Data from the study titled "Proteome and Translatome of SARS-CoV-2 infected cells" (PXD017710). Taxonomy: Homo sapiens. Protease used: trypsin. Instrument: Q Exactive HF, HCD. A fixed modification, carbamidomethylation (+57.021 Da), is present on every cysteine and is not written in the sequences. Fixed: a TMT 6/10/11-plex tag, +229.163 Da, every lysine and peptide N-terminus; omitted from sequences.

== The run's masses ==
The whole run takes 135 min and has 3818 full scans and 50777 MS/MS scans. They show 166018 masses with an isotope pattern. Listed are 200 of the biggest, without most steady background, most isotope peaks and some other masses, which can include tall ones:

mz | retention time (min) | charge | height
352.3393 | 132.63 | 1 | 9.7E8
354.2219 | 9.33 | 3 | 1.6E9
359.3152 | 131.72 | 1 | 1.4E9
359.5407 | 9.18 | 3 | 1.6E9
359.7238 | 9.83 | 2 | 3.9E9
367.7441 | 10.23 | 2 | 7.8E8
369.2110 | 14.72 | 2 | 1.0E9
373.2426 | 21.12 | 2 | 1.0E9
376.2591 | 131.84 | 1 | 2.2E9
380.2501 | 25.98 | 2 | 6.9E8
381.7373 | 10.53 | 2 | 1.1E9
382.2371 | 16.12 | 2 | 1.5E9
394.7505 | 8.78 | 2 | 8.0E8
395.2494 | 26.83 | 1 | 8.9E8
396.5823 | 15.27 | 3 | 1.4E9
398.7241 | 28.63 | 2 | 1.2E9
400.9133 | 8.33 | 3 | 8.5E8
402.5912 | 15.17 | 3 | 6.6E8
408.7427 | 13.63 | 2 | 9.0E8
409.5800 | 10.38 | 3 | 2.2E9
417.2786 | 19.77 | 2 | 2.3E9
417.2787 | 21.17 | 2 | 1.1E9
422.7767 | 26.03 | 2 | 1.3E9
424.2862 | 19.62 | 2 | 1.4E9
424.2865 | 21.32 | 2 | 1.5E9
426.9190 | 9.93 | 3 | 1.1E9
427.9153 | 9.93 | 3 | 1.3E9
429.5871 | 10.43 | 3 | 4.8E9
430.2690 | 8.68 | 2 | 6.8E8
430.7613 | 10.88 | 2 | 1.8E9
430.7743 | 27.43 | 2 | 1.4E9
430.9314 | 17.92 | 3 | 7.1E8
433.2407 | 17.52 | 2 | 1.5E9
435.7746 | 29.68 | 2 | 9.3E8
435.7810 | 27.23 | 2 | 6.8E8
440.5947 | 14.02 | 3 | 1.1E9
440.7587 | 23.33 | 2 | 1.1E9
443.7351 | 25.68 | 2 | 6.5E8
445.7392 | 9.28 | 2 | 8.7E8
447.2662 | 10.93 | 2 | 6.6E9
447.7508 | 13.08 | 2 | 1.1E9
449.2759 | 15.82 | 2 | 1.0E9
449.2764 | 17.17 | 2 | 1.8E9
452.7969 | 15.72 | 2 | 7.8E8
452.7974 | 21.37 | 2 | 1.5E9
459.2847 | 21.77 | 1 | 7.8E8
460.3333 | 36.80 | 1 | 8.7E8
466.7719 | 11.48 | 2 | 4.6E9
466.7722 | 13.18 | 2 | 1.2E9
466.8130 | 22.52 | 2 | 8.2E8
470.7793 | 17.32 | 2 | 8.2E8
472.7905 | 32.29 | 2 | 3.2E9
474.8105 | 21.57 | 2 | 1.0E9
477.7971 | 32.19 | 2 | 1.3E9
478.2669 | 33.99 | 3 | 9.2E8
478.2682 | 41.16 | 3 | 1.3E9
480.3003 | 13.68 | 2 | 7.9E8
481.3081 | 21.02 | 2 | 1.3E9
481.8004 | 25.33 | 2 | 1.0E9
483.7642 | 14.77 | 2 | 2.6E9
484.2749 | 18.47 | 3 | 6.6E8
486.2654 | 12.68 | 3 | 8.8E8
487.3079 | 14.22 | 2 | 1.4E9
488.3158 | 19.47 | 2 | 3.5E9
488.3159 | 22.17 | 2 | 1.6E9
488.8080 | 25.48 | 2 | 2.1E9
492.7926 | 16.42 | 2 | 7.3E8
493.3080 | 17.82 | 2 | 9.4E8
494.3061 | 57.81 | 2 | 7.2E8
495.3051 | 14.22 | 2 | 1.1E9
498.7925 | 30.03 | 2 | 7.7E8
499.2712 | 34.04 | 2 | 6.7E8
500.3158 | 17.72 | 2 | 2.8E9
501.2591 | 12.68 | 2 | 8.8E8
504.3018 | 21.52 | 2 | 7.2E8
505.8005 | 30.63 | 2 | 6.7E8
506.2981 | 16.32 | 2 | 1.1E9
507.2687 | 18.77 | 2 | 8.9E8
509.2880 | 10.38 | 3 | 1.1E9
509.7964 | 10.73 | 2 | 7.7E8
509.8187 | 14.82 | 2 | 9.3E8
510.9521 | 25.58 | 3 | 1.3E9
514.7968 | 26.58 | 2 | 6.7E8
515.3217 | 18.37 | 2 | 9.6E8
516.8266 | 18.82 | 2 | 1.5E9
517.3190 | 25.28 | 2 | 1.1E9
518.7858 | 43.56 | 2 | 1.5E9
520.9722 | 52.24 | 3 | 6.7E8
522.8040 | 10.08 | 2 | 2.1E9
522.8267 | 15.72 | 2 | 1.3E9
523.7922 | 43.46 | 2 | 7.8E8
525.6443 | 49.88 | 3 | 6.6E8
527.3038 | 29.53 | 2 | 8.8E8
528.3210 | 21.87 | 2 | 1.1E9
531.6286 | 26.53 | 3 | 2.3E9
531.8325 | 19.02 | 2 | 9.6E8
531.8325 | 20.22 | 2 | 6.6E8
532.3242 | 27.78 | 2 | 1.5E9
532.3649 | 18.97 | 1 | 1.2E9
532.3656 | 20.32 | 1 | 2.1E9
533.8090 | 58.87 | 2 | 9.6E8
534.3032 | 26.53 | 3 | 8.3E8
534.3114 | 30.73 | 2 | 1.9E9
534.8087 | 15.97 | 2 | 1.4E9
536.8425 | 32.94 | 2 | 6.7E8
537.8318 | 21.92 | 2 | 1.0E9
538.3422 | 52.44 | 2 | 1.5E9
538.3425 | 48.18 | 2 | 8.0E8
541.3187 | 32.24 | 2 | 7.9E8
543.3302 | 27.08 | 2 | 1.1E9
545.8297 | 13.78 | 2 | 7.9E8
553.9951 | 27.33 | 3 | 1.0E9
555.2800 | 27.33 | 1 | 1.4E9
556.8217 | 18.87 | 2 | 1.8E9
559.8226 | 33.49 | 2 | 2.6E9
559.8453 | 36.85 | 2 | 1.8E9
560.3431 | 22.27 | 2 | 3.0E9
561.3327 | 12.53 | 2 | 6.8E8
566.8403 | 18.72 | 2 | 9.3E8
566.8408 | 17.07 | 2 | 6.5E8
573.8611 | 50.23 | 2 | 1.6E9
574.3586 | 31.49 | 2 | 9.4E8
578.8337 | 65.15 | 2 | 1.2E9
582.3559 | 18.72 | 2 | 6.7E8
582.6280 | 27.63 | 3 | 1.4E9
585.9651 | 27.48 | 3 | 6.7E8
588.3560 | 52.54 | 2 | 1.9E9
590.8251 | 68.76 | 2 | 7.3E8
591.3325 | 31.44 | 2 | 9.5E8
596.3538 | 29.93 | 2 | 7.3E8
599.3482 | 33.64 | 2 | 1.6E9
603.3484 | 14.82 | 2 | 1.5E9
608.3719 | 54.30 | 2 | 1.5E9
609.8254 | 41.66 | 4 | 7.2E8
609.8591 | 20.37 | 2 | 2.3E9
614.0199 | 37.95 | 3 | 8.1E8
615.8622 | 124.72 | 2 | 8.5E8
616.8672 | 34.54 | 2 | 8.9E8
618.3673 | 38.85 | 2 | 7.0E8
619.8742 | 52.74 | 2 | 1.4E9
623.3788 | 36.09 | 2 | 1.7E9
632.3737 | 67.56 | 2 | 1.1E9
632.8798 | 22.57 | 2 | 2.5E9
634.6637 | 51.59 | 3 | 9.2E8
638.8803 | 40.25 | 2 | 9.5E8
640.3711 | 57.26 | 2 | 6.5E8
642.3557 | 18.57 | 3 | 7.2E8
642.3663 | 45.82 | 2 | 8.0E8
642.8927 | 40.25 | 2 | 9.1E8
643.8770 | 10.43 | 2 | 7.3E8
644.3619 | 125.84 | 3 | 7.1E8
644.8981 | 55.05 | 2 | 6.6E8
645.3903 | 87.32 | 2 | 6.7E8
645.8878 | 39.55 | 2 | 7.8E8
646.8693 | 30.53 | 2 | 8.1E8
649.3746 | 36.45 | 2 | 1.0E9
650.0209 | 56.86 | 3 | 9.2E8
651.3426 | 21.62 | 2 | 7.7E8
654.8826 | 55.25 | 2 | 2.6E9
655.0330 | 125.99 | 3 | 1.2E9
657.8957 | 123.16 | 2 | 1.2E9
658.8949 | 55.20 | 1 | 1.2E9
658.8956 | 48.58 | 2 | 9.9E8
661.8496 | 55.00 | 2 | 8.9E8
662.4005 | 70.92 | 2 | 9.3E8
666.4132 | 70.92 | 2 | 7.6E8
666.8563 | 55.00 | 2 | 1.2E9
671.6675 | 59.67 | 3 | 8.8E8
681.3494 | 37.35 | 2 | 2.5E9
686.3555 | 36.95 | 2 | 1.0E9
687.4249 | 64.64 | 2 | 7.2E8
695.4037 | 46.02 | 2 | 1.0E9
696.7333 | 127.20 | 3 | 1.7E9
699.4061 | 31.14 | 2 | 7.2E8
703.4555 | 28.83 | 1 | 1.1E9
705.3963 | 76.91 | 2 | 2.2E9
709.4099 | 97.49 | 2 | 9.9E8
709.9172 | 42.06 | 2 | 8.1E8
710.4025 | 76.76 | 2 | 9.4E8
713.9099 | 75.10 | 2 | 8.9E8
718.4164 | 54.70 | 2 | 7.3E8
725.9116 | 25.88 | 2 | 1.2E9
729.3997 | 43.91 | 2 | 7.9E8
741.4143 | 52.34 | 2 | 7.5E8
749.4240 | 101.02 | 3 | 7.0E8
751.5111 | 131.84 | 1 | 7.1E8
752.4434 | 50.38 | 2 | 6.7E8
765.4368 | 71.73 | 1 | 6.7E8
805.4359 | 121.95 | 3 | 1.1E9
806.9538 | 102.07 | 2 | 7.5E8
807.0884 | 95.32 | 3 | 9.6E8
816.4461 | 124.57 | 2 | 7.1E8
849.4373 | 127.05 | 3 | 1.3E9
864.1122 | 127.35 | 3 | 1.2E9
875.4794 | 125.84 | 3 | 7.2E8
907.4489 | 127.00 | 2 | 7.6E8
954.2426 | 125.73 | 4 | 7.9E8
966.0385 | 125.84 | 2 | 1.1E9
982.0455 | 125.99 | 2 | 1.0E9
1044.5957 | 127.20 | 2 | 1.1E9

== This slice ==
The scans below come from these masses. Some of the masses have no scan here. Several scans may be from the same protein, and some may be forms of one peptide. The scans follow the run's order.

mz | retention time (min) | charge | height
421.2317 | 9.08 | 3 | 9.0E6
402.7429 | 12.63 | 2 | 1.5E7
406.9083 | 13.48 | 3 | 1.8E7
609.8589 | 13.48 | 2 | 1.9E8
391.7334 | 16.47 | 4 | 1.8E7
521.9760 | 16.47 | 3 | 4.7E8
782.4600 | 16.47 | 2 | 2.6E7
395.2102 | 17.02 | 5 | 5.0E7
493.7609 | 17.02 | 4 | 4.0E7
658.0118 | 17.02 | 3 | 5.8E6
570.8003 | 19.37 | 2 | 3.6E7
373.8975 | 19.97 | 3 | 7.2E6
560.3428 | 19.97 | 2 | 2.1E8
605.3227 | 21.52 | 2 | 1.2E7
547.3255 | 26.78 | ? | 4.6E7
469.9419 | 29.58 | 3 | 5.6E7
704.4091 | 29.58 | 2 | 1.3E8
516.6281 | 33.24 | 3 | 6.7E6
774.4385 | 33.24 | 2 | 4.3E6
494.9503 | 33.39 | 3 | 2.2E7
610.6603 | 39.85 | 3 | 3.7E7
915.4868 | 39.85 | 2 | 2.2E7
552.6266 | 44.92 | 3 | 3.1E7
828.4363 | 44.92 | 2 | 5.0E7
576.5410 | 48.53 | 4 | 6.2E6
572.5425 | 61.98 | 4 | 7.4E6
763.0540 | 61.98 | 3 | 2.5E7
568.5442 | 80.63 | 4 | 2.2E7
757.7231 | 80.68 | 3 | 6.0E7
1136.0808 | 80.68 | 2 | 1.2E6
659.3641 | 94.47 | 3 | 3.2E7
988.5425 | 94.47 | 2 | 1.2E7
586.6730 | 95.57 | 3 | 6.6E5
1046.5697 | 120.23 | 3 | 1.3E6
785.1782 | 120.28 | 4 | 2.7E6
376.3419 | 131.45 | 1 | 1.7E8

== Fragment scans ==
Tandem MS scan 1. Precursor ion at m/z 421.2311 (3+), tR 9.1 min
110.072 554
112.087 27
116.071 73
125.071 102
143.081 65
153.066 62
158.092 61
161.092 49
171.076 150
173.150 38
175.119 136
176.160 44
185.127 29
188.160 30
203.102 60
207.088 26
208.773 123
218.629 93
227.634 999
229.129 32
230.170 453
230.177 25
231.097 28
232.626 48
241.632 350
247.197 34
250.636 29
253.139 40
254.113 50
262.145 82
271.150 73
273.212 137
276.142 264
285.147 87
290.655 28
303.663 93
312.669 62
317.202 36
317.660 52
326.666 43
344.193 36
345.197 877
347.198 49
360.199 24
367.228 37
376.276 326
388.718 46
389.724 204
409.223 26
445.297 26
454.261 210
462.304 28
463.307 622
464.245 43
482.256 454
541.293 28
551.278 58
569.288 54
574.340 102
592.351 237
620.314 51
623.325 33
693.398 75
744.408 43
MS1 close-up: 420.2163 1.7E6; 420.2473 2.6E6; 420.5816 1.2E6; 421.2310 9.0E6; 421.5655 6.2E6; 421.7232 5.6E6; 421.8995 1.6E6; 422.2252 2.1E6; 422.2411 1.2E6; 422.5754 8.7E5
Possible sequences:
#1 DHSTESK, 0.99
Source protein: LIM domain and actin-binding protein 1 (LIMA1, Q9UHB6)
Peak identities: 376.276 y1, 463.307 y2, 592.351 y3, 693.398 y4, 345.197 b1, 482.256 b2, 241.632 b2(2+), 569.288 b3, 285.147 b3(2+), 445.297 y2-18, 574.340 y3-18, 464.245 b2-18, 232.626 b2-18(2+), 551.278 b3-18, 276.142 b3-18(2+), 326.666 b4-18(2+), 317.202 a1, 454.261 a2, 541.293 a3, 203.102 internal TE-28, 231.097 internal TE, 110.072 imm H, 230.170 intact tag

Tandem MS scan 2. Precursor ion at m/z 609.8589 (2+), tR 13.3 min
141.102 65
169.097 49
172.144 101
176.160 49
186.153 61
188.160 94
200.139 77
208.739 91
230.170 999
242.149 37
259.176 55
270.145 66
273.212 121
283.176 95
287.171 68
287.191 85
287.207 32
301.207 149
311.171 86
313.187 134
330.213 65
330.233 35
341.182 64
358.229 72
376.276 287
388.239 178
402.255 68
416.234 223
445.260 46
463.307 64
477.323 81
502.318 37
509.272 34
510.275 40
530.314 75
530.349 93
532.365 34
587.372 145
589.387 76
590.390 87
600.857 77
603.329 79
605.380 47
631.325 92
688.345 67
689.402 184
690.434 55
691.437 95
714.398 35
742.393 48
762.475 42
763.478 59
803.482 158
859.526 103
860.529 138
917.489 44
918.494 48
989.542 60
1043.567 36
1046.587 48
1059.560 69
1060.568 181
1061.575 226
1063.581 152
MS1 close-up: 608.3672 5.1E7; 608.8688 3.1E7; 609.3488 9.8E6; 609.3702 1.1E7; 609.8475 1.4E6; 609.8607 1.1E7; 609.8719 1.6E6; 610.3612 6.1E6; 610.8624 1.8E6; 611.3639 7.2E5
Possible sequences:
#1 GEPTQTK, 0.99
Source protein: LIM domain and actin-binding protein 1 (LIMA1, Q9UHB6)
Peak identities: 376.276 y1, 477.323 y2, 605.380 y3, 803.482 y5, 287.191 b1, 416.234 b2, 742.393 b5, 587.372 y3-18, 689.402 y4-17, 388.239 a2, 714.398 a5, 600.857 precursor-18(2+), 230.170 intact tag

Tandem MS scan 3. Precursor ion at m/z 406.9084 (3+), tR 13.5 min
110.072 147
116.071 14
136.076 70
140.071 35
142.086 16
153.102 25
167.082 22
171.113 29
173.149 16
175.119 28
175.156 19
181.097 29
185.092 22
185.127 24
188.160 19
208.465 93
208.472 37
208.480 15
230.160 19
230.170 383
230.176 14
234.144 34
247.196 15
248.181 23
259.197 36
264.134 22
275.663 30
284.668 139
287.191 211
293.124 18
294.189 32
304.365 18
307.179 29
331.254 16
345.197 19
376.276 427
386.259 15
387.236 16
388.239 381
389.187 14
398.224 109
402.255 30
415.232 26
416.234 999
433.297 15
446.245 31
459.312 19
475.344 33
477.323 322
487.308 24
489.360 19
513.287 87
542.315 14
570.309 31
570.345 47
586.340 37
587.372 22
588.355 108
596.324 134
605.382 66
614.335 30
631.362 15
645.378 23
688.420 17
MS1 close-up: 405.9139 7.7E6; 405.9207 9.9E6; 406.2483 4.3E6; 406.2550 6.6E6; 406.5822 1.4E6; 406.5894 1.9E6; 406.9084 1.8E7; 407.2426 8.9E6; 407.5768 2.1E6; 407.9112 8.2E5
Same neutral mass as scan 2, at another charge and at about the same time. The peaks in common include that scan's b1, b2, y1, y2 and y3.
Possible sequences:
#1 GEPTQTK, 0.99
Source protein: LIM domain and actin-binding protein 1 (LIMA1, Q9UHB6)
Peak identities: 376.276 y1, 477.323 y2, 605.382 y3, 287.191 b1, 416.234 b2, 513.287 b3, 614.335 b4, 459.312 y2-18, 230.160 y2-18(2+), 587.372 y3-18, 588.355 y3-17, 294.189 y3-18(2+), 688.420 y4-18, 398.224 b2-18, 596.324 b4-18, 259.197 a1, 388.239 a2, 586.340 a4, 230.170 intact tag

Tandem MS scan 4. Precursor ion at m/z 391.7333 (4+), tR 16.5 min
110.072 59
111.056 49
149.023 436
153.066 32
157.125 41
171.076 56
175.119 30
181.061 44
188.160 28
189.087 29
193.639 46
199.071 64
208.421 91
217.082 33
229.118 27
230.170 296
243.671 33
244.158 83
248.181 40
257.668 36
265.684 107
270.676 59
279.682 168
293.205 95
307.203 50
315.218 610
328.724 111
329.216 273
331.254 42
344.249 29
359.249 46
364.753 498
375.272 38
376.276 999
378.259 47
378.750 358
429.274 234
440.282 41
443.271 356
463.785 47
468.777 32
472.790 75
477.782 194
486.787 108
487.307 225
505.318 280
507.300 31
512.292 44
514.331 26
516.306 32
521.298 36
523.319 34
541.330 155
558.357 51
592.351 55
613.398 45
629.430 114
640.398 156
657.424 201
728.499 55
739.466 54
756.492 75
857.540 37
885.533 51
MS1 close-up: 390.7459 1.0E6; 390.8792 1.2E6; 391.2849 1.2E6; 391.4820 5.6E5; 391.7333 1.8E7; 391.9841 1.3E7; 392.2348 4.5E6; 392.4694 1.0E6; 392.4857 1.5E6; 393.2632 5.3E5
Possible sequences:
#1 RATVVESSEK, 0.99
Source protein: 14-3-3 protein gamma (YWHAG, P61981)
Peak identities: 376.276 y1, 505.318 y2, 592.351 y3, 193.639 b1(2+), 558.357 b3, 279.682 b3(2+), 657.424 b4, 329.216 b4(2+), 756.492 b5, 378.750 b5(2+), 885.533 b6, 443.271 b6(2+), 486.787 b7(2+), 359.249 y1-17, 487.307 y2-18, 244.158 y2-18(2+), 440.282 b2-17, 541.330 b3-17, 270.676 b3-18(2+), 640.398 b4-17, 739.466 b5-17, 477.782 b7-18(2+), 521.298 b8-18(2+), 629.430 a4, 728.499 a5, 857.540 a6, 189.087 internal ES-28, 199.071 internal ES-18, 217.082 internal ES, 229.118 internal VE, 230.170 intact tag

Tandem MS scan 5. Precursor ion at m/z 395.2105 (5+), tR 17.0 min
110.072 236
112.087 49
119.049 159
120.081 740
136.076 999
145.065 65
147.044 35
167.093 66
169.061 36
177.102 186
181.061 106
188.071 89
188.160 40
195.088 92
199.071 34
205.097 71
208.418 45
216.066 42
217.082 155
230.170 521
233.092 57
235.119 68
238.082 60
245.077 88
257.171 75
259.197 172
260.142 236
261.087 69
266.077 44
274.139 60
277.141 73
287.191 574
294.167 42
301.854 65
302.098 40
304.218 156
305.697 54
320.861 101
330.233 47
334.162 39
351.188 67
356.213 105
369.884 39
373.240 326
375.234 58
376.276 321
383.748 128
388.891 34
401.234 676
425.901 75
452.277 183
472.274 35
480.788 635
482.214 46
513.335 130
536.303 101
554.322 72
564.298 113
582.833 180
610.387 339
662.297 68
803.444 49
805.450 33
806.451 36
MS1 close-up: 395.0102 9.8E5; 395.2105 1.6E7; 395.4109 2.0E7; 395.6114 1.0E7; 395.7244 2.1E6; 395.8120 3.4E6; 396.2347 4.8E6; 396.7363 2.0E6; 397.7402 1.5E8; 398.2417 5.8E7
Possible sequences:
#1 GNYDEGFGHRPHK, 0.99
Source protein: LIM domain and actin-binding protein 1 (LIMA1, Q9UHB6)
Peak identities: 376.276 y1, 513.335 y2, 257.171 y2(2+), 610.387 y3, 305.697 y3(2+), 383.748 y4(2+), 452.277 y5(2+), 301.854 y5(3+), 480.788 y6(2+), 320.861 y6(3+), 554.322 y7(2+), 369.884 y7(3+), 582.833 y8(2+), 388.891 y8(3+), 287.191 b1, 401.234 b2, 564.298 b3, 375.234 y4-17(2+), 472.274 y6-17(2+), 662.297 b4-17, 259.197 a1, 373.240 a2, 536.303 a3, 167.093 internal GH-28, 177.102 internal GF-28, 195.088 internal GH, 205.097 internal GF, 217.082 internal DE-28, 235.119 internal PH, 245.077 internal DE, 294.167 internal HR, 302.098 internal DEG, 351.188 internal GHR, 110.072 imm H, 112.087 imm R-17, 120.081 imm F, 136.076 imm Y, 230.170 intact tag

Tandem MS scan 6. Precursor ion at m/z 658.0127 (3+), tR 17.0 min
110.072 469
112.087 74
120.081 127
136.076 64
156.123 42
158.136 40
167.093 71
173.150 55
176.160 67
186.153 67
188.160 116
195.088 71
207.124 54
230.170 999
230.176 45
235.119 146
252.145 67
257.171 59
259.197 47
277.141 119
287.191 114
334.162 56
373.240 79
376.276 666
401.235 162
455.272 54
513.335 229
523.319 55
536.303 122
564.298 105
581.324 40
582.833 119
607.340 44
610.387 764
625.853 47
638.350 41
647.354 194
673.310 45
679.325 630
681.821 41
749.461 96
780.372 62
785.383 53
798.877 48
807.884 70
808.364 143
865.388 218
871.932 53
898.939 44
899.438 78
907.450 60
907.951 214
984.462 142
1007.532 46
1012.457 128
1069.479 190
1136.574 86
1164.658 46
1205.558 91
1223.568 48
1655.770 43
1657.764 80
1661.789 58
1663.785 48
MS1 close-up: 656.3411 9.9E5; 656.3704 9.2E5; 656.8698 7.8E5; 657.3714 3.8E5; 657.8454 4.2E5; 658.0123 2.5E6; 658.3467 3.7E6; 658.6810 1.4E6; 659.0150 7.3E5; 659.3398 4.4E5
The same neutral mass as scan 5, in a different charge state and at about the same time. The peaks in common include that scan's b1, b2, b3, y1, y2, y2(2+), y3 and y8(2+).
Possible sequences:
#1 GNYDEGFGHRPHK, 0.99
Source protein: LIM domain and actin-binding protein 1 (LIMA1, Q9UHB6)
Peak identities: 376.276 y1, 513.335 y2, 257.171 y2(2+), 610.387 y3, 1164.658 y8, 582.833 y8(2+), 647.354 y9(2+), 287.191 b1, 401.235 b2, 564.298 b3, 679.325 b4, 808.364 b5, 865.388 b6, 1012.457 b7, 1069.479 b8, 681.821 b10(2+), 798.877 b12(2+), 749.461 y4-17, 638.350 y9-18(2+), 673.310 b10-17(2+), 259.197 a1, 373.240 a2, 536.303 a3, 780.372 a5, 984.462 a7, 167.093 internal GH-28, 195.088 internal GH, 207.124 internal PH-28, 235.119 internal PH, 110.072 imm H, 112.087 imm R-17, 120.081 imm F, 136.076 imm Y, 230.170 intact tag

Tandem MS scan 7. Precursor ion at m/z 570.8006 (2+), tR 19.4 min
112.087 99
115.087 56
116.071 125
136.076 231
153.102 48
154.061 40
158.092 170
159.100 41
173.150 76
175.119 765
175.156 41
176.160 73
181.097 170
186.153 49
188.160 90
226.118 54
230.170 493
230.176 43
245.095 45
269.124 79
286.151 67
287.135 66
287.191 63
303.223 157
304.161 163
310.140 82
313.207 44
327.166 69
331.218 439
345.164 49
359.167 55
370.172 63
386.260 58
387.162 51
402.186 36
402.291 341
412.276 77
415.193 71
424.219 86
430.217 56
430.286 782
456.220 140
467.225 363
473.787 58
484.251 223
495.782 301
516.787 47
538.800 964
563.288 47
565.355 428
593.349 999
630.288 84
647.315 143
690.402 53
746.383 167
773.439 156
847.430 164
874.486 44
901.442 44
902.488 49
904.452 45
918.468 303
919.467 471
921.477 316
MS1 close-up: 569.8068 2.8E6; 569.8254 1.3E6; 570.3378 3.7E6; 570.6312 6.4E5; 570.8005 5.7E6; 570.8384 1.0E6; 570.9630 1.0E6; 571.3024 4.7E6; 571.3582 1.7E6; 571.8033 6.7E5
Possible sequences:
#1 TVYPM(+15.99)ER, 0.99
Source protein: LIM domain and actin-binding protein 1 (LIMA1, Q9UHB6) (or a close relative)
Peak identities: 175.119 y1, 304.161 y2, 331.218 b1, 430.286 b2, 593.349 b3, 690.402 b4, 158.092 y1-17, 286.151 y2-18, 287.135 y2-17, 484.251 y4-64, 647.315 y5-64, 746.383 y6-64, 412.276 b2-18, 773.439 b5-64, 902.488 b6-64, 303.223 a1, 402.291 a2, 565.355 a3, 538.800 precursor-64(2+), 245.095 internal PM(+15.99), 112.087 imm R-17, 136.076 imm Y, 230.170 intact tag

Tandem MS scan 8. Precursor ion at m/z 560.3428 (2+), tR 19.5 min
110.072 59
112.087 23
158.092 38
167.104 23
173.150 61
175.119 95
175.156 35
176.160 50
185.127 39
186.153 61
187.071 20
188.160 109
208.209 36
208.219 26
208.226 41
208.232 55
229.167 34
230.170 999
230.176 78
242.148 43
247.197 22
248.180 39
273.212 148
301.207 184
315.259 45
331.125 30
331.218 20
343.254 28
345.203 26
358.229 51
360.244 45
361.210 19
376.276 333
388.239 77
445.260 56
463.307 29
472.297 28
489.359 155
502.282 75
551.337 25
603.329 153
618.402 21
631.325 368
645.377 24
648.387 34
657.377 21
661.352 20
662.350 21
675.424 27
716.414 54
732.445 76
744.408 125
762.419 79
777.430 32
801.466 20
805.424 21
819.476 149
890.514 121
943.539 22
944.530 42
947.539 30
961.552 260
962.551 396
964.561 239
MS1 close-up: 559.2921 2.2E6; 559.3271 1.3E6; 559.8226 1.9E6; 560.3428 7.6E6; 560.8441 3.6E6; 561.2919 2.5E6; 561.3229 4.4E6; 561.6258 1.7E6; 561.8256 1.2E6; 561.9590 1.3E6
Possible sequences:
#1 ASGGEIK, 0.99
Source protein: LIM domain and actin-binding protein 1 (LIMA1, Q9UHB6)
Peak identities: 376.276 y1, 489.359 y2, 618.402 y3, 675.424 y4, 732.445 y5, 819.476 y6, 301.207 b1, 388.239 b2, 445.260 b3, 502.282 b4, 631.325 b5, 744.408 b6, 801.466 y6-18, 273.212 a1, 360.244 a2, 603.329 a5, 716.414 a6, 551.337 precursor-18(2+), 331.125 internal SGGE, 230.170 intact tag

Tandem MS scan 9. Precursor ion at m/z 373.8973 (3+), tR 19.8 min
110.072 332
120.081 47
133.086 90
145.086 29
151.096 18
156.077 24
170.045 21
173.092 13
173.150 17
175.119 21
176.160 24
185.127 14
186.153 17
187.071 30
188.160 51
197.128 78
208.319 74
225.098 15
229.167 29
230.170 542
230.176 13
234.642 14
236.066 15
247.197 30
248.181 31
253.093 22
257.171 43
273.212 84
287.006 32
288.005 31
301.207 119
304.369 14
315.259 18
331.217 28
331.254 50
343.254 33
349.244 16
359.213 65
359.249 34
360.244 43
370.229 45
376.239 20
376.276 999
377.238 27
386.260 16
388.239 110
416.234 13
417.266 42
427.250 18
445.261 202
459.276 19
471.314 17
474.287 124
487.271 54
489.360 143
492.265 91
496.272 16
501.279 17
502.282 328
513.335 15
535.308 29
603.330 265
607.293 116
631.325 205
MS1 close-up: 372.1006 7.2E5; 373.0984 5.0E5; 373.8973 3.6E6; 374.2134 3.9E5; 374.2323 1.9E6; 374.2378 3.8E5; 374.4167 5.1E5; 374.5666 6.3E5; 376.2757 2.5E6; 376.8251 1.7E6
The same neutral mass as scan 8, at another charge and at about the same time. Shared peaks include that scan's b1, b2, b3, b4, b5, y1 and y2.
Possible sequences:
#1 ASGGEIK, 0.99
Source protein: LIM domain and actin-binding protein 1 (LIMA1, Q9UHB6)
Peak identities: 376.276 y1, 489.360 y2, 301.207 b1, 388.239 b2, 445.261 b3, 502.282 b4, 631.325 b5, 359.249 y1-17, 370.229 b2-18, 427.250 b3-18, 273.212 a1, 360.244 a2, 417.266 a3, 474.287 a4, 603.330 a5, 187.071 internal GE, 230.170 intact tag

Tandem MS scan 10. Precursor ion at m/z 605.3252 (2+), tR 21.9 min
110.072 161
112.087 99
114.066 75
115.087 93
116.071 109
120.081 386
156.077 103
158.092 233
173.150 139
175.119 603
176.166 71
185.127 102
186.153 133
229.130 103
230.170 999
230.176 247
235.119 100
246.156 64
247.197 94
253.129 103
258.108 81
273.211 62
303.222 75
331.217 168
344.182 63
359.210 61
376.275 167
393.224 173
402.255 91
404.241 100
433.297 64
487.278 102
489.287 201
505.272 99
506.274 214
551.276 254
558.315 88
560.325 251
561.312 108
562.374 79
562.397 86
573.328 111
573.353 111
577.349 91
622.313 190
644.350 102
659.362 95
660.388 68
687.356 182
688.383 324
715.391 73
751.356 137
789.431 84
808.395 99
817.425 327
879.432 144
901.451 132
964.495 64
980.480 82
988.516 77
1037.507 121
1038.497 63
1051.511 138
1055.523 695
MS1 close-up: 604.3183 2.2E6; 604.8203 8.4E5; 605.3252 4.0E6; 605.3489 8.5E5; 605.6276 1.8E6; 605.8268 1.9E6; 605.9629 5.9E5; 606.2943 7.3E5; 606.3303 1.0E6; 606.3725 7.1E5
Possible sequences:
#1 TASAQEFAR, 0.99
Source protein: PDZ domain-containing protein GIPC3 (GIPC3, Q8TF64)
Peak identities: 175.119 y1, 246.156 y2, 393.224 y3, 808.395 y7, 879.432 y8, 331.217 b1, 402.255 b2, 489.287 b3, 560.325 b4, 688.383 b5, 817.425 b6, 964.495 b7, 158.092 y1-17, 229.130 y2-17, 303.222 a1, 660.388 a5, 789.431 a6, 112.087 imm R-17, 120.081 imm F, 230.170 intact tag

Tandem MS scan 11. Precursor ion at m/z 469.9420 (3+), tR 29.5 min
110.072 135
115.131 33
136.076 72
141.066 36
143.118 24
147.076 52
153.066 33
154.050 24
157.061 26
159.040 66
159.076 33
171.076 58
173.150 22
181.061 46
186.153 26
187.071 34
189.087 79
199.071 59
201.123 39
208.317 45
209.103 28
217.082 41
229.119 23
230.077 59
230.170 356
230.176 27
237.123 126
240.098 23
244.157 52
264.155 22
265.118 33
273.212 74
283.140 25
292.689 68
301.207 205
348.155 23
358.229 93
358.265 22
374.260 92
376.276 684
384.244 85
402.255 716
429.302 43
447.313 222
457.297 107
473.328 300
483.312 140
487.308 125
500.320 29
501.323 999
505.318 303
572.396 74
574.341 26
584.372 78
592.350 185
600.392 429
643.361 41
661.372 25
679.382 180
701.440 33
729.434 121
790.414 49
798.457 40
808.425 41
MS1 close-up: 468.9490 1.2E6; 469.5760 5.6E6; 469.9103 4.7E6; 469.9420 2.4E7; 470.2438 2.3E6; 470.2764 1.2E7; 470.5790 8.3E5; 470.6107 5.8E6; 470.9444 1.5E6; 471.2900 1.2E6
Against scan 4, this peptide measures about 156.10 Da lighter. Shared peaks include that scan's y1, y2 and y3. Shifted by that mass: scan 4's b3 to 402.255 (b2 here), b4 to 501.323 (b3 here), b5 to 600.392 (b4 here), b6 to 729.434 (b5 here).
Possible sequences:
#1 ATVVESSEK, 0.99
Source protein: 14-3-3 protein gamma (YWHAG, P61981)
Peak identities: 376.276 y1, 505.318 y2, 592.350 y3, 679.382 y4, 808.425 y5, 301.207 b1, 402.255 b2, 501.323 b3, 600.392 b4, 729.434 b5, 358.265 y1-18, 487.308 y2-18, 244.157 y2-18(2+), 574.341 y3-18, 661.372 y4-18, 790.414 y5-18, 384.244 b2-18, 483.312 b3-18, 798.457 b6-18, 273.212 a1, 374.260 a2, 473.328 a3, 572.396 a4, 701.440 a5, 189.087 internal ES-28, 199.071 internal ES-18, 201.123 internal TV, 217.082 internal ES, 229.119 internal VE, 230.170 intact tag

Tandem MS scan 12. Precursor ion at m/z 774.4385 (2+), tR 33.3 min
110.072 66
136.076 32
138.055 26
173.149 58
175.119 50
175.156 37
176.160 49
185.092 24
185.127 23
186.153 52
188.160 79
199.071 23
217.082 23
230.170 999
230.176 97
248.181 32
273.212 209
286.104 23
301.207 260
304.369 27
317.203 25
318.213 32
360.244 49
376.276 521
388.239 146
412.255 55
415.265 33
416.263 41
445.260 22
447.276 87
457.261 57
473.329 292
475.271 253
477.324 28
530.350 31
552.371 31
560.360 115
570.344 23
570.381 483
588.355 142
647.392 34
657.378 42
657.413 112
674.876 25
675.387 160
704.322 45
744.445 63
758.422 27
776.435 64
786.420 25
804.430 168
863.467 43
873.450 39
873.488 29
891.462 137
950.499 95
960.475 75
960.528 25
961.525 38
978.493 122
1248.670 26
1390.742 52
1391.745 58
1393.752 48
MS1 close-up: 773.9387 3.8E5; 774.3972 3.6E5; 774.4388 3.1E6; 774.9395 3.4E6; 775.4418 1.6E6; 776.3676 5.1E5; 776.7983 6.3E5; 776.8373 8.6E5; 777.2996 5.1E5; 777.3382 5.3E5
Possible sequences:
#1 ASSLSESSPPK, 0.99
Source protein: LIM domain and actin-binding protein 1 (LIMA1, Q9UHB6)
Peak identities: 376.276 y1, 473.329 y2, 570.381 y3, 657.413 y4, 744.445 y5, 873.488 y6, 960.528 y7, 301.207 b1, 388.239 b2, 475.271 b3, 588.355 b4, 675.387 b5, 804.430 b6, 891.462 b7, 978.493 b8, 552.371 y3-18, 457.261 b3-18, 570.344 b4-18, 657.378 b5-18, 786.420 b6-18, 873.450 b7-18, 960.475 b8-18, 273.212 a1, 360.244 a2, 447.276 a3, 560.360 a4, 647.392 a5, 776.435 a6, 863.467 a7, 950.499 a8, 185.092 internal SP, 199.071 internal SE-18, 217.082 internal SE, 230.170 intact tag

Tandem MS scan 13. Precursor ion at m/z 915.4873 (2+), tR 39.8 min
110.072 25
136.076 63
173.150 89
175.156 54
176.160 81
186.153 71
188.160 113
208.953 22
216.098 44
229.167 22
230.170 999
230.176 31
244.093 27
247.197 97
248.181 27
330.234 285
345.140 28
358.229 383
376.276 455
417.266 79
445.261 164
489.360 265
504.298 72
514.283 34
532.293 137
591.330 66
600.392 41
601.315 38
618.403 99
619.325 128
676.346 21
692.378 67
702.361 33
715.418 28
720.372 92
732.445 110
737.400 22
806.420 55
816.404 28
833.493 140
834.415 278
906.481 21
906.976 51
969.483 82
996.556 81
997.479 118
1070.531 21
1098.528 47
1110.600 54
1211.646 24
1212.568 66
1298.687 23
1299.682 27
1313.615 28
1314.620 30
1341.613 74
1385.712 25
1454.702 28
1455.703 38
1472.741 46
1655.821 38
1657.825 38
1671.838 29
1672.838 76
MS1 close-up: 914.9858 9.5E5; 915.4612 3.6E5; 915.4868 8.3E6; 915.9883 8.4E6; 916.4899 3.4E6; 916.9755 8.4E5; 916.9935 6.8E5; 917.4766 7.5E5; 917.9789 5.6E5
Possible sequences:
#1 QSSSTNYTNELK, 0.99
Source protein: LIM domain and actin-binding protein 1 (LIMA1, Q9UHB6)
Peak identities: 376.276 y1, 489.360 y2, 618.403 y3, 732.445 y4, 833.493 y5, 996.556 y6, 1110.600 y7, 1211.646 y8, 1298.687 y9, 1385.712 y10, 1472.741 y11, 358.229 b1, 445.261 b2, 532.293 b3, 619.325 b4, 720.372 b5, 834.415 b6, 997.479 b7, 1098.528 b8, 1212.568 b9, 1341.613 b10, 1454.702 b11, 600.392 y3-18, 715.418 y4-17, 514.283 b3-18, 601.315 b4-18, 702.361 b5-18, 816.404 b6-18, 330.234 a1, 417.266 a2, 504.298 a3, 591.330 a4, 692.378 a5, 806.420 a6, 969.483 a7, 1070.531 a8, 1313.615 a10, 906.481 precursor-18(2+), 906.976 precursor-17(2+), 216.098 internal TN, 244.093 internal NE, 345.140 internal TNE, 136.076 imm Y, 230.170 intact tag, 1299.682 y9 13C, 1314.620 a10 13C, 1455.703 b11 13C

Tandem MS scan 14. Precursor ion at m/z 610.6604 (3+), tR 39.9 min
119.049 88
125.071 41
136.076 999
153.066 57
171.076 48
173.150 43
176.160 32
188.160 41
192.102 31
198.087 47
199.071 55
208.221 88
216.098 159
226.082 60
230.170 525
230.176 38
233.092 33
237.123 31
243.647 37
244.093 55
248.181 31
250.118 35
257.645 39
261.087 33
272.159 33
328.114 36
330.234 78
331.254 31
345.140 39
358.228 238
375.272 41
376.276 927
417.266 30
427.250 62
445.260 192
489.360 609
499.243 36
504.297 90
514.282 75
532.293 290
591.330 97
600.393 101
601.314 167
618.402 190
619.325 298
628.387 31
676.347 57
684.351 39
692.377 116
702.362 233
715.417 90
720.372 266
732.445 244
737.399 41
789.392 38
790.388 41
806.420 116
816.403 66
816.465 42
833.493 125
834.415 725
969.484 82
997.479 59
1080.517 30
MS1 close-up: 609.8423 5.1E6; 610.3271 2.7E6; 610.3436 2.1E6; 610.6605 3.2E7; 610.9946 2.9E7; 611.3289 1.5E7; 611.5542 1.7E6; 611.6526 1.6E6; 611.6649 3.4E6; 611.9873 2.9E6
Same neutral mass as scan 13, in a different charge state and at about the same time. Recurring here: scan 13's b5, b6, b7, y1, y2, y3, y4 and y5.
Possible sequences:
#1 QSSSTNYTNELK, 0.99
Source protein: LIM domain and actin-binding protein 1 (LIMA1, Q9UHB6)
Peak identities: 376.276 y1, 489.360 y2, 618.402 y3, 732.445 y4, 833.493 y5, 358.228 b1, 445.260 b2, 532.293 b3, 619.325 b4, 720.372 b5, 834.415 b6, 997.479 b7, 600.393 y3-18, 715.417 y4-17, 816.465 y5-17, 684.351 y10-18(2+), 427.250 b2-18, 514.282 b3-18, 601.314 b4-18, 702.362 b5-18, 816.403 b6-18, 1080.517 b8-18, 330.234 a1, 417.266 a2, 504.297 a3, 591.330 a4, 692.377 a5, 806.420 a6, 969.484 a7, 198.087 internal TN-18, 216.098 internal TN, 226.082 internal NE-18, 244.093 internal NE, 345.140 internal TNE, 136.076 imm Y, 230.170 intact tag

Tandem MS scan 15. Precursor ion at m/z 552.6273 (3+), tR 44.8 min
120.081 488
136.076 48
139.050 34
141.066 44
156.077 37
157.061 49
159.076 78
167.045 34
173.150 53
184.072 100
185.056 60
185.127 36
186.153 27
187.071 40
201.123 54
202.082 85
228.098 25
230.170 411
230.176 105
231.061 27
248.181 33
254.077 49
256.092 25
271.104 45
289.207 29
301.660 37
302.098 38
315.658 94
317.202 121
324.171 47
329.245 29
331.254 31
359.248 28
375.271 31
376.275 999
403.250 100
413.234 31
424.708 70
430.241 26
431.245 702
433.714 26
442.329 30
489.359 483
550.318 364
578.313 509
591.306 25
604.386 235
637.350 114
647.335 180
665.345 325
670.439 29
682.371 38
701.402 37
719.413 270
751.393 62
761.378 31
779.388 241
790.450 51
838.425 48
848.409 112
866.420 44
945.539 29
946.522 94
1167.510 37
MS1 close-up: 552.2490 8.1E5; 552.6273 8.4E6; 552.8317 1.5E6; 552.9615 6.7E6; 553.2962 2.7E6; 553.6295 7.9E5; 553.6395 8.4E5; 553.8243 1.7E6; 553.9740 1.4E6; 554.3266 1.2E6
Possible sequences:
#1 SNFSNSADDIK, 0.99
Source protein: Chromobox protein homolog 5 (CBX5, P45973)
Peak identities: 376.275 y1, 489.359 y2, 604.386 y3, 719.413 y4, 790.450 y5, 317.202 b1, 431.245 b2, 578.313 b3, 665.345 b4, 779.388 b5, 866.420 b6, 1167.510 b9, 359.248 y1-17, 701.402 y4-18, 430.241 y6-18(2+), 413.234 b2-18, 647.335 b4-18, 761.378 b5-18, 848.409 b6-18, 289.207 a1, 403.250 a2, 550.318 a3, 637.350 a4, 751.393 a5, 838.425 a6, 141.066 internal SA-18, 159.076 internal SA, 184.072 internal SN-18, 187.071 internal AD, 202.082 internal SN, 231.061 internal DD, 302.098 internal ADD, 120.081 imm F, 230.170 intact tag

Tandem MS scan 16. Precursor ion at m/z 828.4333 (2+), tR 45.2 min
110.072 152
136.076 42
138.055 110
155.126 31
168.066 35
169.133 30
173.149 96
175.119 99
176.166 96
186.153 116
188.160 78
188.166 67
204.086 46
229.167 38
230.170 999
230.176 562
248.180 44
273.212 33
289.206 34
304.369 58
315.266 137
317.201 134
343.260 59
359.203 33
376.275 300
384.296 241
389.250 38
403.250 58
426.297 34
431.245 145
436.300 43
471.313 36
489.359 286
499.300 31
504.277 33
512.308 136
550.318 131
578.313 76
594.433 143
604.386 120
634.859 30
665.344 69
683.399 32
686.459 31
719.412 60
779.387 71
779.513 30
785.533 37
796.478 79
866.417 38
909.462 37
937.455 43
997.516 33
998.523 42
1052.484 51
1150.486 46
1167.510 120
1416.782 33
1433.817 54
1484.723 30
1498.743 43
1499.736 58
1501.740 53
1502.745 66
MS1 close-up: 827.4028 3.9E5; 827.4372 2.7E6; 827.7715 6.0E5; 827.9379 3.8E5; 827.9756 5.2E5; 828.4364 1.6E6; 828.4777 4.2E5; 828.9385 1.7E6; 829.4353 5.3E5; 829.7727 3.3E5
The same neutral mass as scan 15, in a different charge state and at about the same time. Shared peaks include that scan's b4, b5, b6, b9, y1, y2, y3 and y4.
Possible sequences:
#1 SNFSNSADDIK, 0.99
Source protein: Chromobox protein homolog 5 (CBX5, P45973)
Peak identities: 376.275 y1, 489.359 y2, 604.386 y3, 719.412 y4, 317.201 b1, 431.245 b2, 578.313 b3, 665.344 b4, 779.387 b5, 866.417 b6, 937.455 b7, 1052.484 b8, 1167.510 b9, 1150.486 b9-17, 289.206 a1, 403.250 a2, 550.318 a3, 909.462 a7, 230.170 intact tag

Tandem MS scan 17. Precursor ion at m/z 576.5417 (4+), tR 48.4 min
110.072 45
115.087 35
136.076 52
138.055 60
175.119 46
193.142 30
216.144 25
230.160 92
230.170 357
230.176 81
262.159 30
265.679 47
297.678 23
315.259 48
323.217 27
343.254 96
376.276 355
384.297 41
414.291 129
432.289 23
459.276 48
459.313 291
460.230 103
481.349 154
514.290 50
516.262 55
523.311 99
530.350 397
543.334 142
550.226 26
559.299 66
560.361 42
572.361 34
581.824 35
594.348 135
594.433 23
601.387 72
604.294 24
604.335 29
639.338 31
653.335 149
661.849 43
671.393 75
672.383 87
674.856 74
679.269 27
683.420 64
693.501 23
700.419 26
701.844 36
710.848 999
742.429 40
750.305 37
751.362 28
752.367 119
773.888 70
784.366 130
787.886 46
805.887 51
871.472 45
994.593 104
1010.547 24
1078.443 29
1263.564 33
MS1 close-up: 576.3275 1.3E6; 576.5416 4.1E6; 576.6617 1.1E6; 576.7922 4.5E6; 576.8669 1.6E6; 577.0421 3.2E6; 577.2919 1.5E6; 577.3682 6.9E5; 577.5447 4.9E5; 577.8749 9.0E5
Possible sequences:
#1 LAEQAERYDDM(+15.99)AAAM(+15.99)K, 0.95
#2 LAEQAERYDDMASAM(+15.99)K, 0.05
The fragments do not clearly separate these candidates.
Source protein: 14-3-3 protein gamma (YWHAG, P61981) (or a close relative)
Peak identities (best match): 376.276 y1, 523.311 y2, 262.159 y2(2+), 594.348 y3, 297.678 y3(2+), 343.254 b1, 414.291 b2, 543.334 b3, 671.393 b4, 742.429 b5, 871.472 b6, 514.290 b7(2+), 653.335 b9(2+), 710.848 b10(2+), 784.366 b11(2+), 459.313 y2-64, 230.160 y2-64(2+), 530.350 y3-64, 265.679 y3-64(2+), 601.387 y4-64, 1010.547 b7-17, 701.844 b10-18(2+), 315.259 a1, 550.226 internal RYDD, 136.076 imm Y, 230.170 intact tag

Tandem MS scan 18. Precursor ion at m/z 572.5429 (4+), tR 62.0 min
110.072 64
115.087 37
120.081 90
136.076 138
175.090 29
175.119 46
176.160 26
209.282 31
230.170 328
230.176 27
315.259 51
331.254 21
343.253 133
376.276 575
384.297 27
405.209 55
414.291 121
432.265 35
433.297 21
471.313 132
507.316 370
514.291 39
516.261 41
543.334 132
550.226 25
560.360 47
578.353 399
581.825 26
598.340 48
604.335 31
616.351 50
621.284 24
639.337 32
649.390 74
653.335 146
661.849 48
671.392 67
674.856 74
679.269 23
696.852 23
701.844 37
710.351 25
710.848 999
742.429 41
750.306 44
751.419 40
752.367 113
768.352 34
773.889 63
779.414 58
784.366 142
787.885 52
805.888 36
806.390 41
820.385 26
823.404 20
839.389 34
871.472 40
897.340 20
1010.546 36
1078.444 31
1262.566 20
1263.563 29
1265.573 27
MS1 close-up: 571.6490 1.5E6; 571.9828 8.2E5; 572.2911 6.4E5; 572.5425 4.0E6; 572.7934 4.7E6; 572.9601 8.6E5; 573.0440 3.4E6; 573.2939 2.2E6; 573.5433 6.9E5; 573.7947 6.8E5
Against scan 17, the neutral mass is about 16.00 Da lighter. Recurring here: scan 17's b4, b5, b6, b7(2+), b9(2+), b10(2+), b11(2+) and y1. Shifted by that mass: that scan's y2 to 507.316, y3 to 578.353.
Possible sequences:
#1 LAEQAERYDDM(+15.99)AAAMK, 0.99
Source protein: 14-3-3 protein gamma (YWHAG, P61981) (or a close relative)
Peak identities: 376.276 y1, 507.316 y2, 578.353 y3, 649.390 y4, 343.253 b1, 414.291 b2, 543.334 b3, 671.392 b4, 742.429 b5, 871.472 b6, 514.291 b7(2+), 653.335 b9(2+), 710.848 b10(2+), 784.366 b11(2+), 1010.546 b7-17, 701.844 b10-18(2+), 315.259 a1, 550.226 internal RYDD, 136.076 imm Y, 230.170 intact tag

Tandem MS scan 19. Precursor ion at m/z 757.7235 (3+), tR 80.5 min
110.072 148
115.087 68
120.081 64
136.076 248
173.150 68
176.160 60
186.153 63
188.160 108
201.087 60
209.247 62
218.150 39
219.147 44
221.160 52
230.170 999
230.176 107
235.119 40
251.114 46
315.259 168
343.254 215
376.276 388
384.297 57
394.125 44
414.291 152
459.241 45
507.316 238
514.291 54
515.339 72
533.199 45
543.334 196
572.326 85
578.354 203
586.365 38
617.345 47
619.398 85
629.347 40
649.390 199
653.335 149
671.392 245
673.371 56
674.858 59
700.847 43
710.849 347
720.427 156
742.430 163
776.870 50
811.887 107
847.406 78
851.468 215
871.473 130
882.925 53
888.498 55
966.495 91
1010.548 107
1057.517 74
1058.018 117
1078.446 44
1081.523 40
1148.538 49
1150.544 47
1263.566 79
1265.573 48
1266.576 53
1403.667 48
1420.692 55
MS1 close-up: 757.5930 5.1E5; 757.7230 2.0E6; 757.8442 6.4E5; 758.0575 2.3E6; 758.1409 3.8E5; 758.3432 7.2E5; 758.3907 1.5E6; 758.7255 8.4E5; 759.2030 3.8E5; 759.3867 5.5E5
Compared with scan 18, the neutral mass is about 15.99 Da lighter. Recurring here: scan 18's b6, b7(2+), b9(2+), b10(2+), y1, y2, y3 and y4.
Possible sequences:
#1 LAEQAERYDDMAAAMK, 0.99
Source protein: 14-3-3 protein gamma (YWHAG, P61981) (or a close relative)
Peak identities: 376.276 y1, 507.316 y2, 578.354 y3, 649.390 y4, 720.427 y5, 851.468 y6, 966.495 y7, 1081.523 y8, 700.847 y10(2+), 343.254 b1, 414.291 b2, 543.334 b3, 671.392 b4, 742.430 b5, 871.473 b6, 514.291 b7(2+), 653.335 b9(2+), 1420.692 b10, 710.849 b10(2+), 811.887 b12(2+), 847.406 b13(2+), 882.925 b14(2+), 1010.548 b7-17, 1403.667 b10-17, 315.259 a1, 515.339 a3, 201.087 internal AE, 394.125 internal YDD, 136.076 imm Y, 230.170 intact tag

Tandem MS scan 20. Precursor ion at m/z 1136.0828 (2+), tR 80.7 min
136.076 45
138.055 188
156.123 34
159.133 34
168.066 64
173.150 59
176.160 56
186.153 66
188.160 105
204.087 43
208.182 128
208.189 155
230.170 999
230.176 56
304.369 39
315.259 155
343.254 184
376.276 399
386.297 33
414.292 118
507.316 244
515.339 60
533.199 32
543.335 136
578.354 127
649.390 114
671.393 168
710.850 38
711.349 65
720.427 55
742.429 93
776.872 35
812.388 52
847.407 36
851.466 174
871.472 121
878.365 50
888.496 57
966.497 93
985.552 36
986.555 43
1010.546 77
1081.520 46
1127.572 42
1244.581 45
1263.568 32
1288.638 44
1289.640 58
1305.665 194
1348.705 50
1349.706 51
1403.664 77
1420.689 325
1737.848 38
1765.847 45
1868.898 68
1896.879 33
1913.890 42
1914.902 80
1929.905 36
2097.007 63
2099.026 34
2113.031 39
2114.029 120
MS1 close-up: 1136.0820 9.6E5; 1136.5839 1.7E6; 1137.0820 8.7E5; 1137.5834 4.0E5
The same neutral mass as scan 19, at another charge and at about the same time. Recurring here: that scan's y1, y2, y3, y4, y5, y6, y7 and y8.
Possible sequences:
#1 LAEQAERYDDMAAAMK, 0.99
Source protein: 14-3-3 protein gamma (YWHAG, P61981) (or a close relative)
Peak identities: 376.276 y1, 507.316 y2, 578.354 y3, 649.390 y4, 720.427 y5, 851.466 y6, 966.497 y7, 1081.520 y8, 1244.581 y9, 343.254 b1, 414.292 b2, 543.335 b3, 671.393 b4, 742.429 b5, 871.472 b6, 1305.665 b9, 1420.689 b10, 710.850 b10(2+), 847.407 b13(2+), 1010.546 b7-17, 1288.638 b9-17, 1403.664 b10-17, 315.259 a1, 386.297 a2, 515.339 a3, 1127.572 precursor-17(2+), 136.076 imm Y, 230.170 intact tag, 711.349 b10(2+) 13C, 1289.640 b9-17 13C

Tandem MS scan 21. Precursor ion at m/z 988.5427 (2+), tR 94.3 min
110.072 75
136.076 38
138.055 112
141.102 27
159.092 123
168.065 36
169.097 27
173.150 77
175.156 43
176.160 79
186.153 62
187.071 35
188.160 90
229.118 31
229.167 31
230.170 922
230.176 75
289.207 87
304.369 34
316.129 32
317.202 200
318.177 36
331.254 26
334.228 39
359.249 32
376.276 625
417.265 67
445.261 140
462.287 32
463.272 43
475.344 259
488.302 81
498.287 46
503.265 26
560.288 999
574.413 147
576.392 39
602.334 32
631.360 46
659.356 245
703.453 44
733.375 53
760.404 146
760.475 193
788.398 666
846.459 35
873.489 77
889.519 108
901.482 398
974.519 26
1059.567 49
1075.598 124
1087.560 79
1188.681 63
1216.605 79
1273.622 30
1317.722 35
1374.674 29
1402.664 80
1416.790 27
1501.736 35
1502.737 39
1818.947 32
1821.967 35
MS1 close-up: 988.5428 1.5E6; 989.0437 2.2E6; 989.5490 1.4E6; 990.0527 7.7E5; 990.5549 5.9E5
Possible sequences:
#1 SQDVELWEGEVVK, 0.99
Source protein: LIM domain and actin-binding protein 1 (LIMA1, Q9UHB6)
Peak identities: 376.276 y1, 475.344 y2, 574.413 y3, 703.453 y4, 760.475 y5, 889.519 y6, 1075.598 y7, 1188.681 y8, 1317.722 y9, 1416.790 y10, 317.202 b1, 445.261 b2, 560.288 b3, 659.356 b4, 788.398 b5, 901.482 b6, 1087.560 b7, 1216.605 b8, 1273.622 b9, 1402.664 b10, 1501.736 b11, 359.249 y1-17, 289.207 a1, 417.265 a2, 631.360 a4, 760.404 a5, 873.489 a6, 1059.567 a7, 1374.674 a10, 187.071 internal EG, 229.118 internal VE, 316.129 internal WE, 159.092 imm W, 230.170 intact tag, 1502.737 b11 13C

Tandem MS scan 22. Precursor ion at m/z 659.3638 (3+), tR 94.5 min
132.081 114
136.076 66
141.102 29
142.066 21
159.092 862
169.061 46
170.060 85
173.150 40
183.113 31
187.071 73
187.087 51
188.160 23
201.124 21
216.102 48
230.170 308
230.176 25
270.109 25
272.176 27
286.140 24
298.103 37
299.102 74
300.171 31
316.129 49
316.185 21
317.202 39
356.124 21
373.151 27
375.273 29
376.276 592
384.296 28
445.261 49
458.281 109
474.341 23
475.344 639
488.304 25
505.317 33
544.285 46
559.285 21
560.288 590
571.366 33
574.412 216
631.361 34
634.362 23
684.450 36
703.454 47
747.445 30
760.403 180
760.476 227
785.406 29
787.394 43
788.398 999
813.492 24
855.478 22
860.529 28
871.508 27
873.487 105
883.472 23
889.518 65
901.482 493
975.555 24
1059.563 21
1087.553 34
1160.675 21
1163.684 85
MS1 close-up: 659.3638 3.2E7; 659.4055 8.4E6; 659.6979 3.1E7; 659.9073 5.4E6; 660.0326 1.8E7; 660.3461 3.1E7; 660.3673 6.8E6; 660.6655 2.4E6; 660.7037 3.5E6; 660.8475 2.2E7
Same neutral mass as scan 21, at another charge and at about the same time. The peaks in common include that scan's b6, b7, y1, y2, y3, y4, y5 and y6.
Possible sequences:
#1 SQDVELWEGEVVK, 0.99
Source protein: LIM domain and actin-binding protein 1 (LIMA1, Q9UHB6)
Peak identities: 376.276 y1, 475.344 y2, 574.412 y3, 703.454 y4, 760.476 y5, 889.518 y6, 317.202 b1, 445.261 b2, 560.288 b3, 788.398 b5, 901.482 b6, 1087.553 b7, 871.508 y6-18, 883.472 b6-18, 760.403 a5, 873.487 a6, 1059.563 a7, 169.061 internal EG-18, 187.071 internal EG, 272.176 internal LW-28, 286.140 internal GEV, 300.171 internal LW, 316.129 internal WE, 373.151 internal WEG, 159.092 imm W, 230.170 intact tag

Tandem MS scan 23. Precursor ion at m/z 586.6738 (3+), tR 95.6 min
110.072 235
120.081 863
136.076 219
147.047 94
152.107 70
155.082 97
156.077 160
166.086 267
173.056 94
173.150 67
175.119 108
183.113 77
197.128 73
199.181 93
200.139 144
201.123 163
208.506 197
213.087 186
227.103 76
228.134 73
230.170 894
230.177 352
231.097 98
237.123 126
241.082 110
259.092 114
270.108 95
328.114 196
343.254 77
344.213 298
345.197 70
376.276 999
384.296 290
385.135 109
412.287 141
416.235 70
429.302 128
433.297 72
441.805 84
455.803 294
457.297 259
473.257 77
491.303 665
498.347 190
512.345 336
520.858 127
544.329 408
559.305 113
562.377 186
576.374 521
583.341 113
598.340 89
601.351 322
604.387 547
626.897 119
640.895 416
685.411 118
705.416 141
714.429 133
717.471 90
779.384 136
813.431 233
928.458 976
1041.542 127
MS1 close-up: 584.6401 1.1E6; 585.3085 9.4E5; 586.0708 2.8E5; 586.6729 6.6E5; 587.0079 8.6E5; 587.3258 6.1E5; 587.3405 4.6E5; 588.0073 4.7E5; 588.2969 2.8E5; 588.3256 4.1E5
Possible sequences:
#1 NLSGPDDLLIDK, 0.99
Source protein: Protein MMS22-like (MMS22L, Q6ZRQ5)
Peak identities: 376.276 y1, 491.303 y2, 604.387 y3, 717.471 y4, 344.213 b1, 457.297 b2, 544.329 b3, 601.351 b4, 813.431 b6, 928.458 b7, 1041.542 b8, 583.341 b4-18, 429.302 a2, 270.108 internal GPD, 328.114 internal PDD, 385.135 internal GPDD, 230.170 intact tag

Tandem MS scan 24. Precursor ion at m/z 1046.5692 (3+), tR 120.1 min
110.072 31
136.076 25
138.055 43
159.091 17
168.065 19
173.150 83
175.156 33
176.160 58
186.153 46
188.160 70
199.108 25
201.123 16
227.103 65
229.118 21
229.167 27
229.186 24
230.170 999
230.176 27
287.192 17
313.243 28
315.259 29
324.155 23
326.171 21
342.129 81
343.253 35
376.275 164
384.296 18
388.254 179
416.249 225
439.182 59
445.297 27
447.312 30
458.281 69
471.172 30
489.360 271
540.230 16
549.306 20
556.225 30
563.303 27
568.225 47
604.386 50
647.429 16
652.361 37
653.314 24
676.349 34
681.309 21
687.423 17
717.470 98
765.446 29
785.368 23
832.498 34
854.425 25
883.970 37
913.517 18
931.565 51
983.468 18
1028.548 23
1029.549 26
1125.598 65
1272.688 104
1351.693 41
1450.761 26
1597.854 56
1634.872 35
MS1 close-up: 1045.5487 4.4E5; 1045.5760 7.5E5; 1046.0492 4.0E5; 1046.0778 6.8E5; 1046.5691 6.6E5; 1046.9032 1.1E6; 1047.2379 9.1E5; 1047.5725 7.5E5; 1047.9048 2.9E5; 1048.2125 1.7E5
Possible sequences:
#1 WPPEDEISKPEVPEDVDLDLK, 0.99
Source protein: LIM domain and actin-binding protein 1 (LIMA1, Q9UHB6)
Peak identities: 376.275 y1, 489.360 y2, 604.386 y3, 717.470 y4, 832.498 y5, 931.565 y6, 1272.688 y9, 1597.854 y12, 416.249 b1, 854.425 b5, 983.468 b6, 883.970 b11(2+), 388.254 a1, 324.155 internal PPE, 326.171 internal PEV, 342.129 internal PED, 439.182 internal PPED, 471.172 internal PEDE, 556.225 internal PEDVD, 568.225 internal PPEDE, 681.309 internal PPEDEI, 687.423 internal EISK, 159.091 imm W, 230.170 intact tag

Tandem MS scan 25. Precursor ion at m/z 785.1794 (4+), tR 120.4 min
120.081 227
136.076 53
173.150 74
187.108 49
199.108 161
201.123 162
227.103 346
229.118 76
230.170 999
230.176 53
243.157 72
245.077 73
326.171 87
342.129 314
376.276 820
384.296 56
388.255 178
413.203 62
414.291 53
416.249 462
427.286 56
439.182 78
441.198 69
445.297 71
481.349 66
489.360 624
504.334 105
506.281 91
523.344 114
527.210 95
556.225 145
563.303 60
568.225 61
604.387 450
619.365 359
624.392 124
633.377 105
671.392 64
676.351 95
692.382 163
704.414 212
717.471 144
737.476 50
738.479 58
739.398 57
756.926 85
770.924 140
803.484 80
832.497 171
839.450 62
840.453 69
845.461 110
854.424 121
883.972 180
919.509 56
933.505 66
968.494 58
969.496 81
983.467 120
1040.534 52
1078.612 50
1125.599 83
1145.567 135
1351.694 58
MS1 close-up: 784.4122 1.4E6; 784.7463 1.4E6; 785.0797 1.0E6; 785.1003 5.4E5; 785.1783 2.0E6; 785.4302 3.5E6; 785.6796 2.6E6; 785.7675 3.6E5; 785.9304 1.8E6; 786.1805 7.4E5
The same neutral mass as scan 24, at another charge and at about the same time. The peaks in common include scan 24's b5, b6, b11(2+), y1, y2, y3, y4 and y5.
Possible sequences:
#1 WPPEDEISKPEVPEDVDLDLK, 0.99
Source protein: LIM domain and actin-binding protein 1 (LIMA1, Q9UHB6)
Peak identities: 376.276 y1, 489.360 y2, 604.387 y3, 717.471 y4, 832.497 y5, 416.249 b1, 739.398 b4, 854.424 b5, 983.467 b6, 770.924 b9(2+), 883.972 b11(2+), 933.505 b12(2+), 388.255 a1, 326.171 internal PEV, 342.129 internal PED, 439.182 internal PPED, 441.198 internal VPED, 556.225 internal PEDVD, 568.225 internal PPEDE, 671.392 internal SKPE, 230.170 intact tag

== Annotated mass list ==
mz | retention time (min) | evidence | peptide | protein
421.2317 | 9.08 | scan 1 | DHSTESK | LIMA1
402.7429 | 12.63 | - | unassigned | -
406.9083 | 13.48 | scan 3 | GEPTQTK | LIMA1
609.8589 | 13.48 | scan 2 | GEPTQTK | LIMA1
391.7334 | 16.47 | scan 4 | RATVVESSEK | YWHAG
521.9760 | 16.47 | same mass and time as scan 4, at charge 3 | RATVVESSEK | YWHAG
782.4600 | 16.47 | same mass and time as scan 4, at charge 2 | RATVVESSEK | YWHAG
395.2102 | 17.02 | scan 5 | GNYDEGFGHRPHK | LIMA1
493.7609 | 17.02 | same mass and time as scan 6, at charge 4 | GNYDEGFGHRPHK | LIMA1
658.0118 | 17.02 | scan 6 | GNYDEGFGHRPHK | LIMA1
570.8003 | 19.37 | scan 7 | TVYPM(+15.99)ER | LIMA1 (or a close relative)
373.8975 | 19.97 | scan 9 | ASGGEIK | LIMA1
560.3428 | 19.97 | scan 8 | ASGGEIK | LIMA1
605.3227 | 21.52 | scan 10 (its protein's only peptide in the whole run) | TASAQEFAR | GIPC3 (rests on one peptide)
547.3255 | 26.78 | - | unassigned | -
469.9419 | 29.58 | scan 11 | ATVVESSEK | YWHAG
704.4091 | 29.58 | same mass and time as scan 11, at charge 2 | ATVVESSEK | YWHAG
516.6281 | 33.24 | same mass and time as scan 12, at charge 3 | ASSLSESSPPK | LIMA1
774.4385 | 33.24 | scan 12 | ASSLSESSPPK | LIMA1
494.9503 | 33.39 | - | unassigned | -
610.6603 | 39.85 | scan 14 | QSSSTNYTNELK | LIMA1
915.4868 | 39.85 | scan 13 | QSSSTNYTNELK | LIMA1
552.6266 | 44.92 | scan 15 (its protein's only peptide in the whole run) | SNFSNSADDIK | CBX5 (rests on one peptide)
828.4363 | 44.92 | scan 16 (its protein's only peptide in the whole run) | SNFSNSADDIK | CBX5 (rests on one peptide)
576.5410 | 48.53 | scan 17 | LAEQAERYDDM(+15.99)AAAM(+15.99)K | YWHAG (or a close relative)
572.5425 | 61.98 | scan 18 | LAEQAERYDDM(+15.99)AAAMK | YWHAG (or a close relative)
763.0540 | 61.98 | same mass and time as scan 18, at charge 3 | LAEQAERYDDM(+15.99)AAAMK | YWHAG (or a close relative)
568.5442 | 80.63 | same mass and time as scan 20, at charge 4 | LAEQAERYDDMAAAMK | YWHAG (or a close relative)
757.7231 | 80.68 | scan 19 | LAEQAERYDDMAAAMK | YWHAG (or a close relative)
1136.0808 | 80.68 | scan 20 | LAEQAERYDDMAAAMK | YWHAG (or a close relative)
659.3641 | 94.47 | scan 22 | SQDVELWEGEVVK | LIMA1
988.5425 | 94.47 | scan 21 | SQDVELWEGEVVK | LIMA1
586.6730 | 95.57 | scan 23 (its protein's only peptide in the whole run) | NLSGPDDLLIDK | MMS22L (rests on one peptide)
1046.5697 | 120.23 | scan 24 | WPPEDEISKPEVPEDVDLDLK | LIMA1
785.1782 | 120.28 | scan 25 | WPPEDEISKPEVPEDVDLDLK | LIMA1
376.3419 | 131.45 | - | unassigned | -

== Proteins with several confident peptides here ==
- Scans 1, 2, 3, 5, 6, 7, 8, 9, 12, 13, 14, 21, 22, 24 and 25: 9 peptides of LIM domain and actin-binding protein 1 (LIMA1, Q9UHB6). These scans cover residues 153-159, 204-210, 281-299, 367-377, 396-402, 450-462, 556-576 and 726-738 of its 759 residues. 1 of the peptides could also come from a close relative.
- Scans 4, 11, 17, 18, 19 and 20: 3 peptides of 14-3-3 protein gamma (YWHAG, P61981). These scans cover residues 13-28 and 143-152 of its 247 residues. 1 of the peptides could also come from a close relative.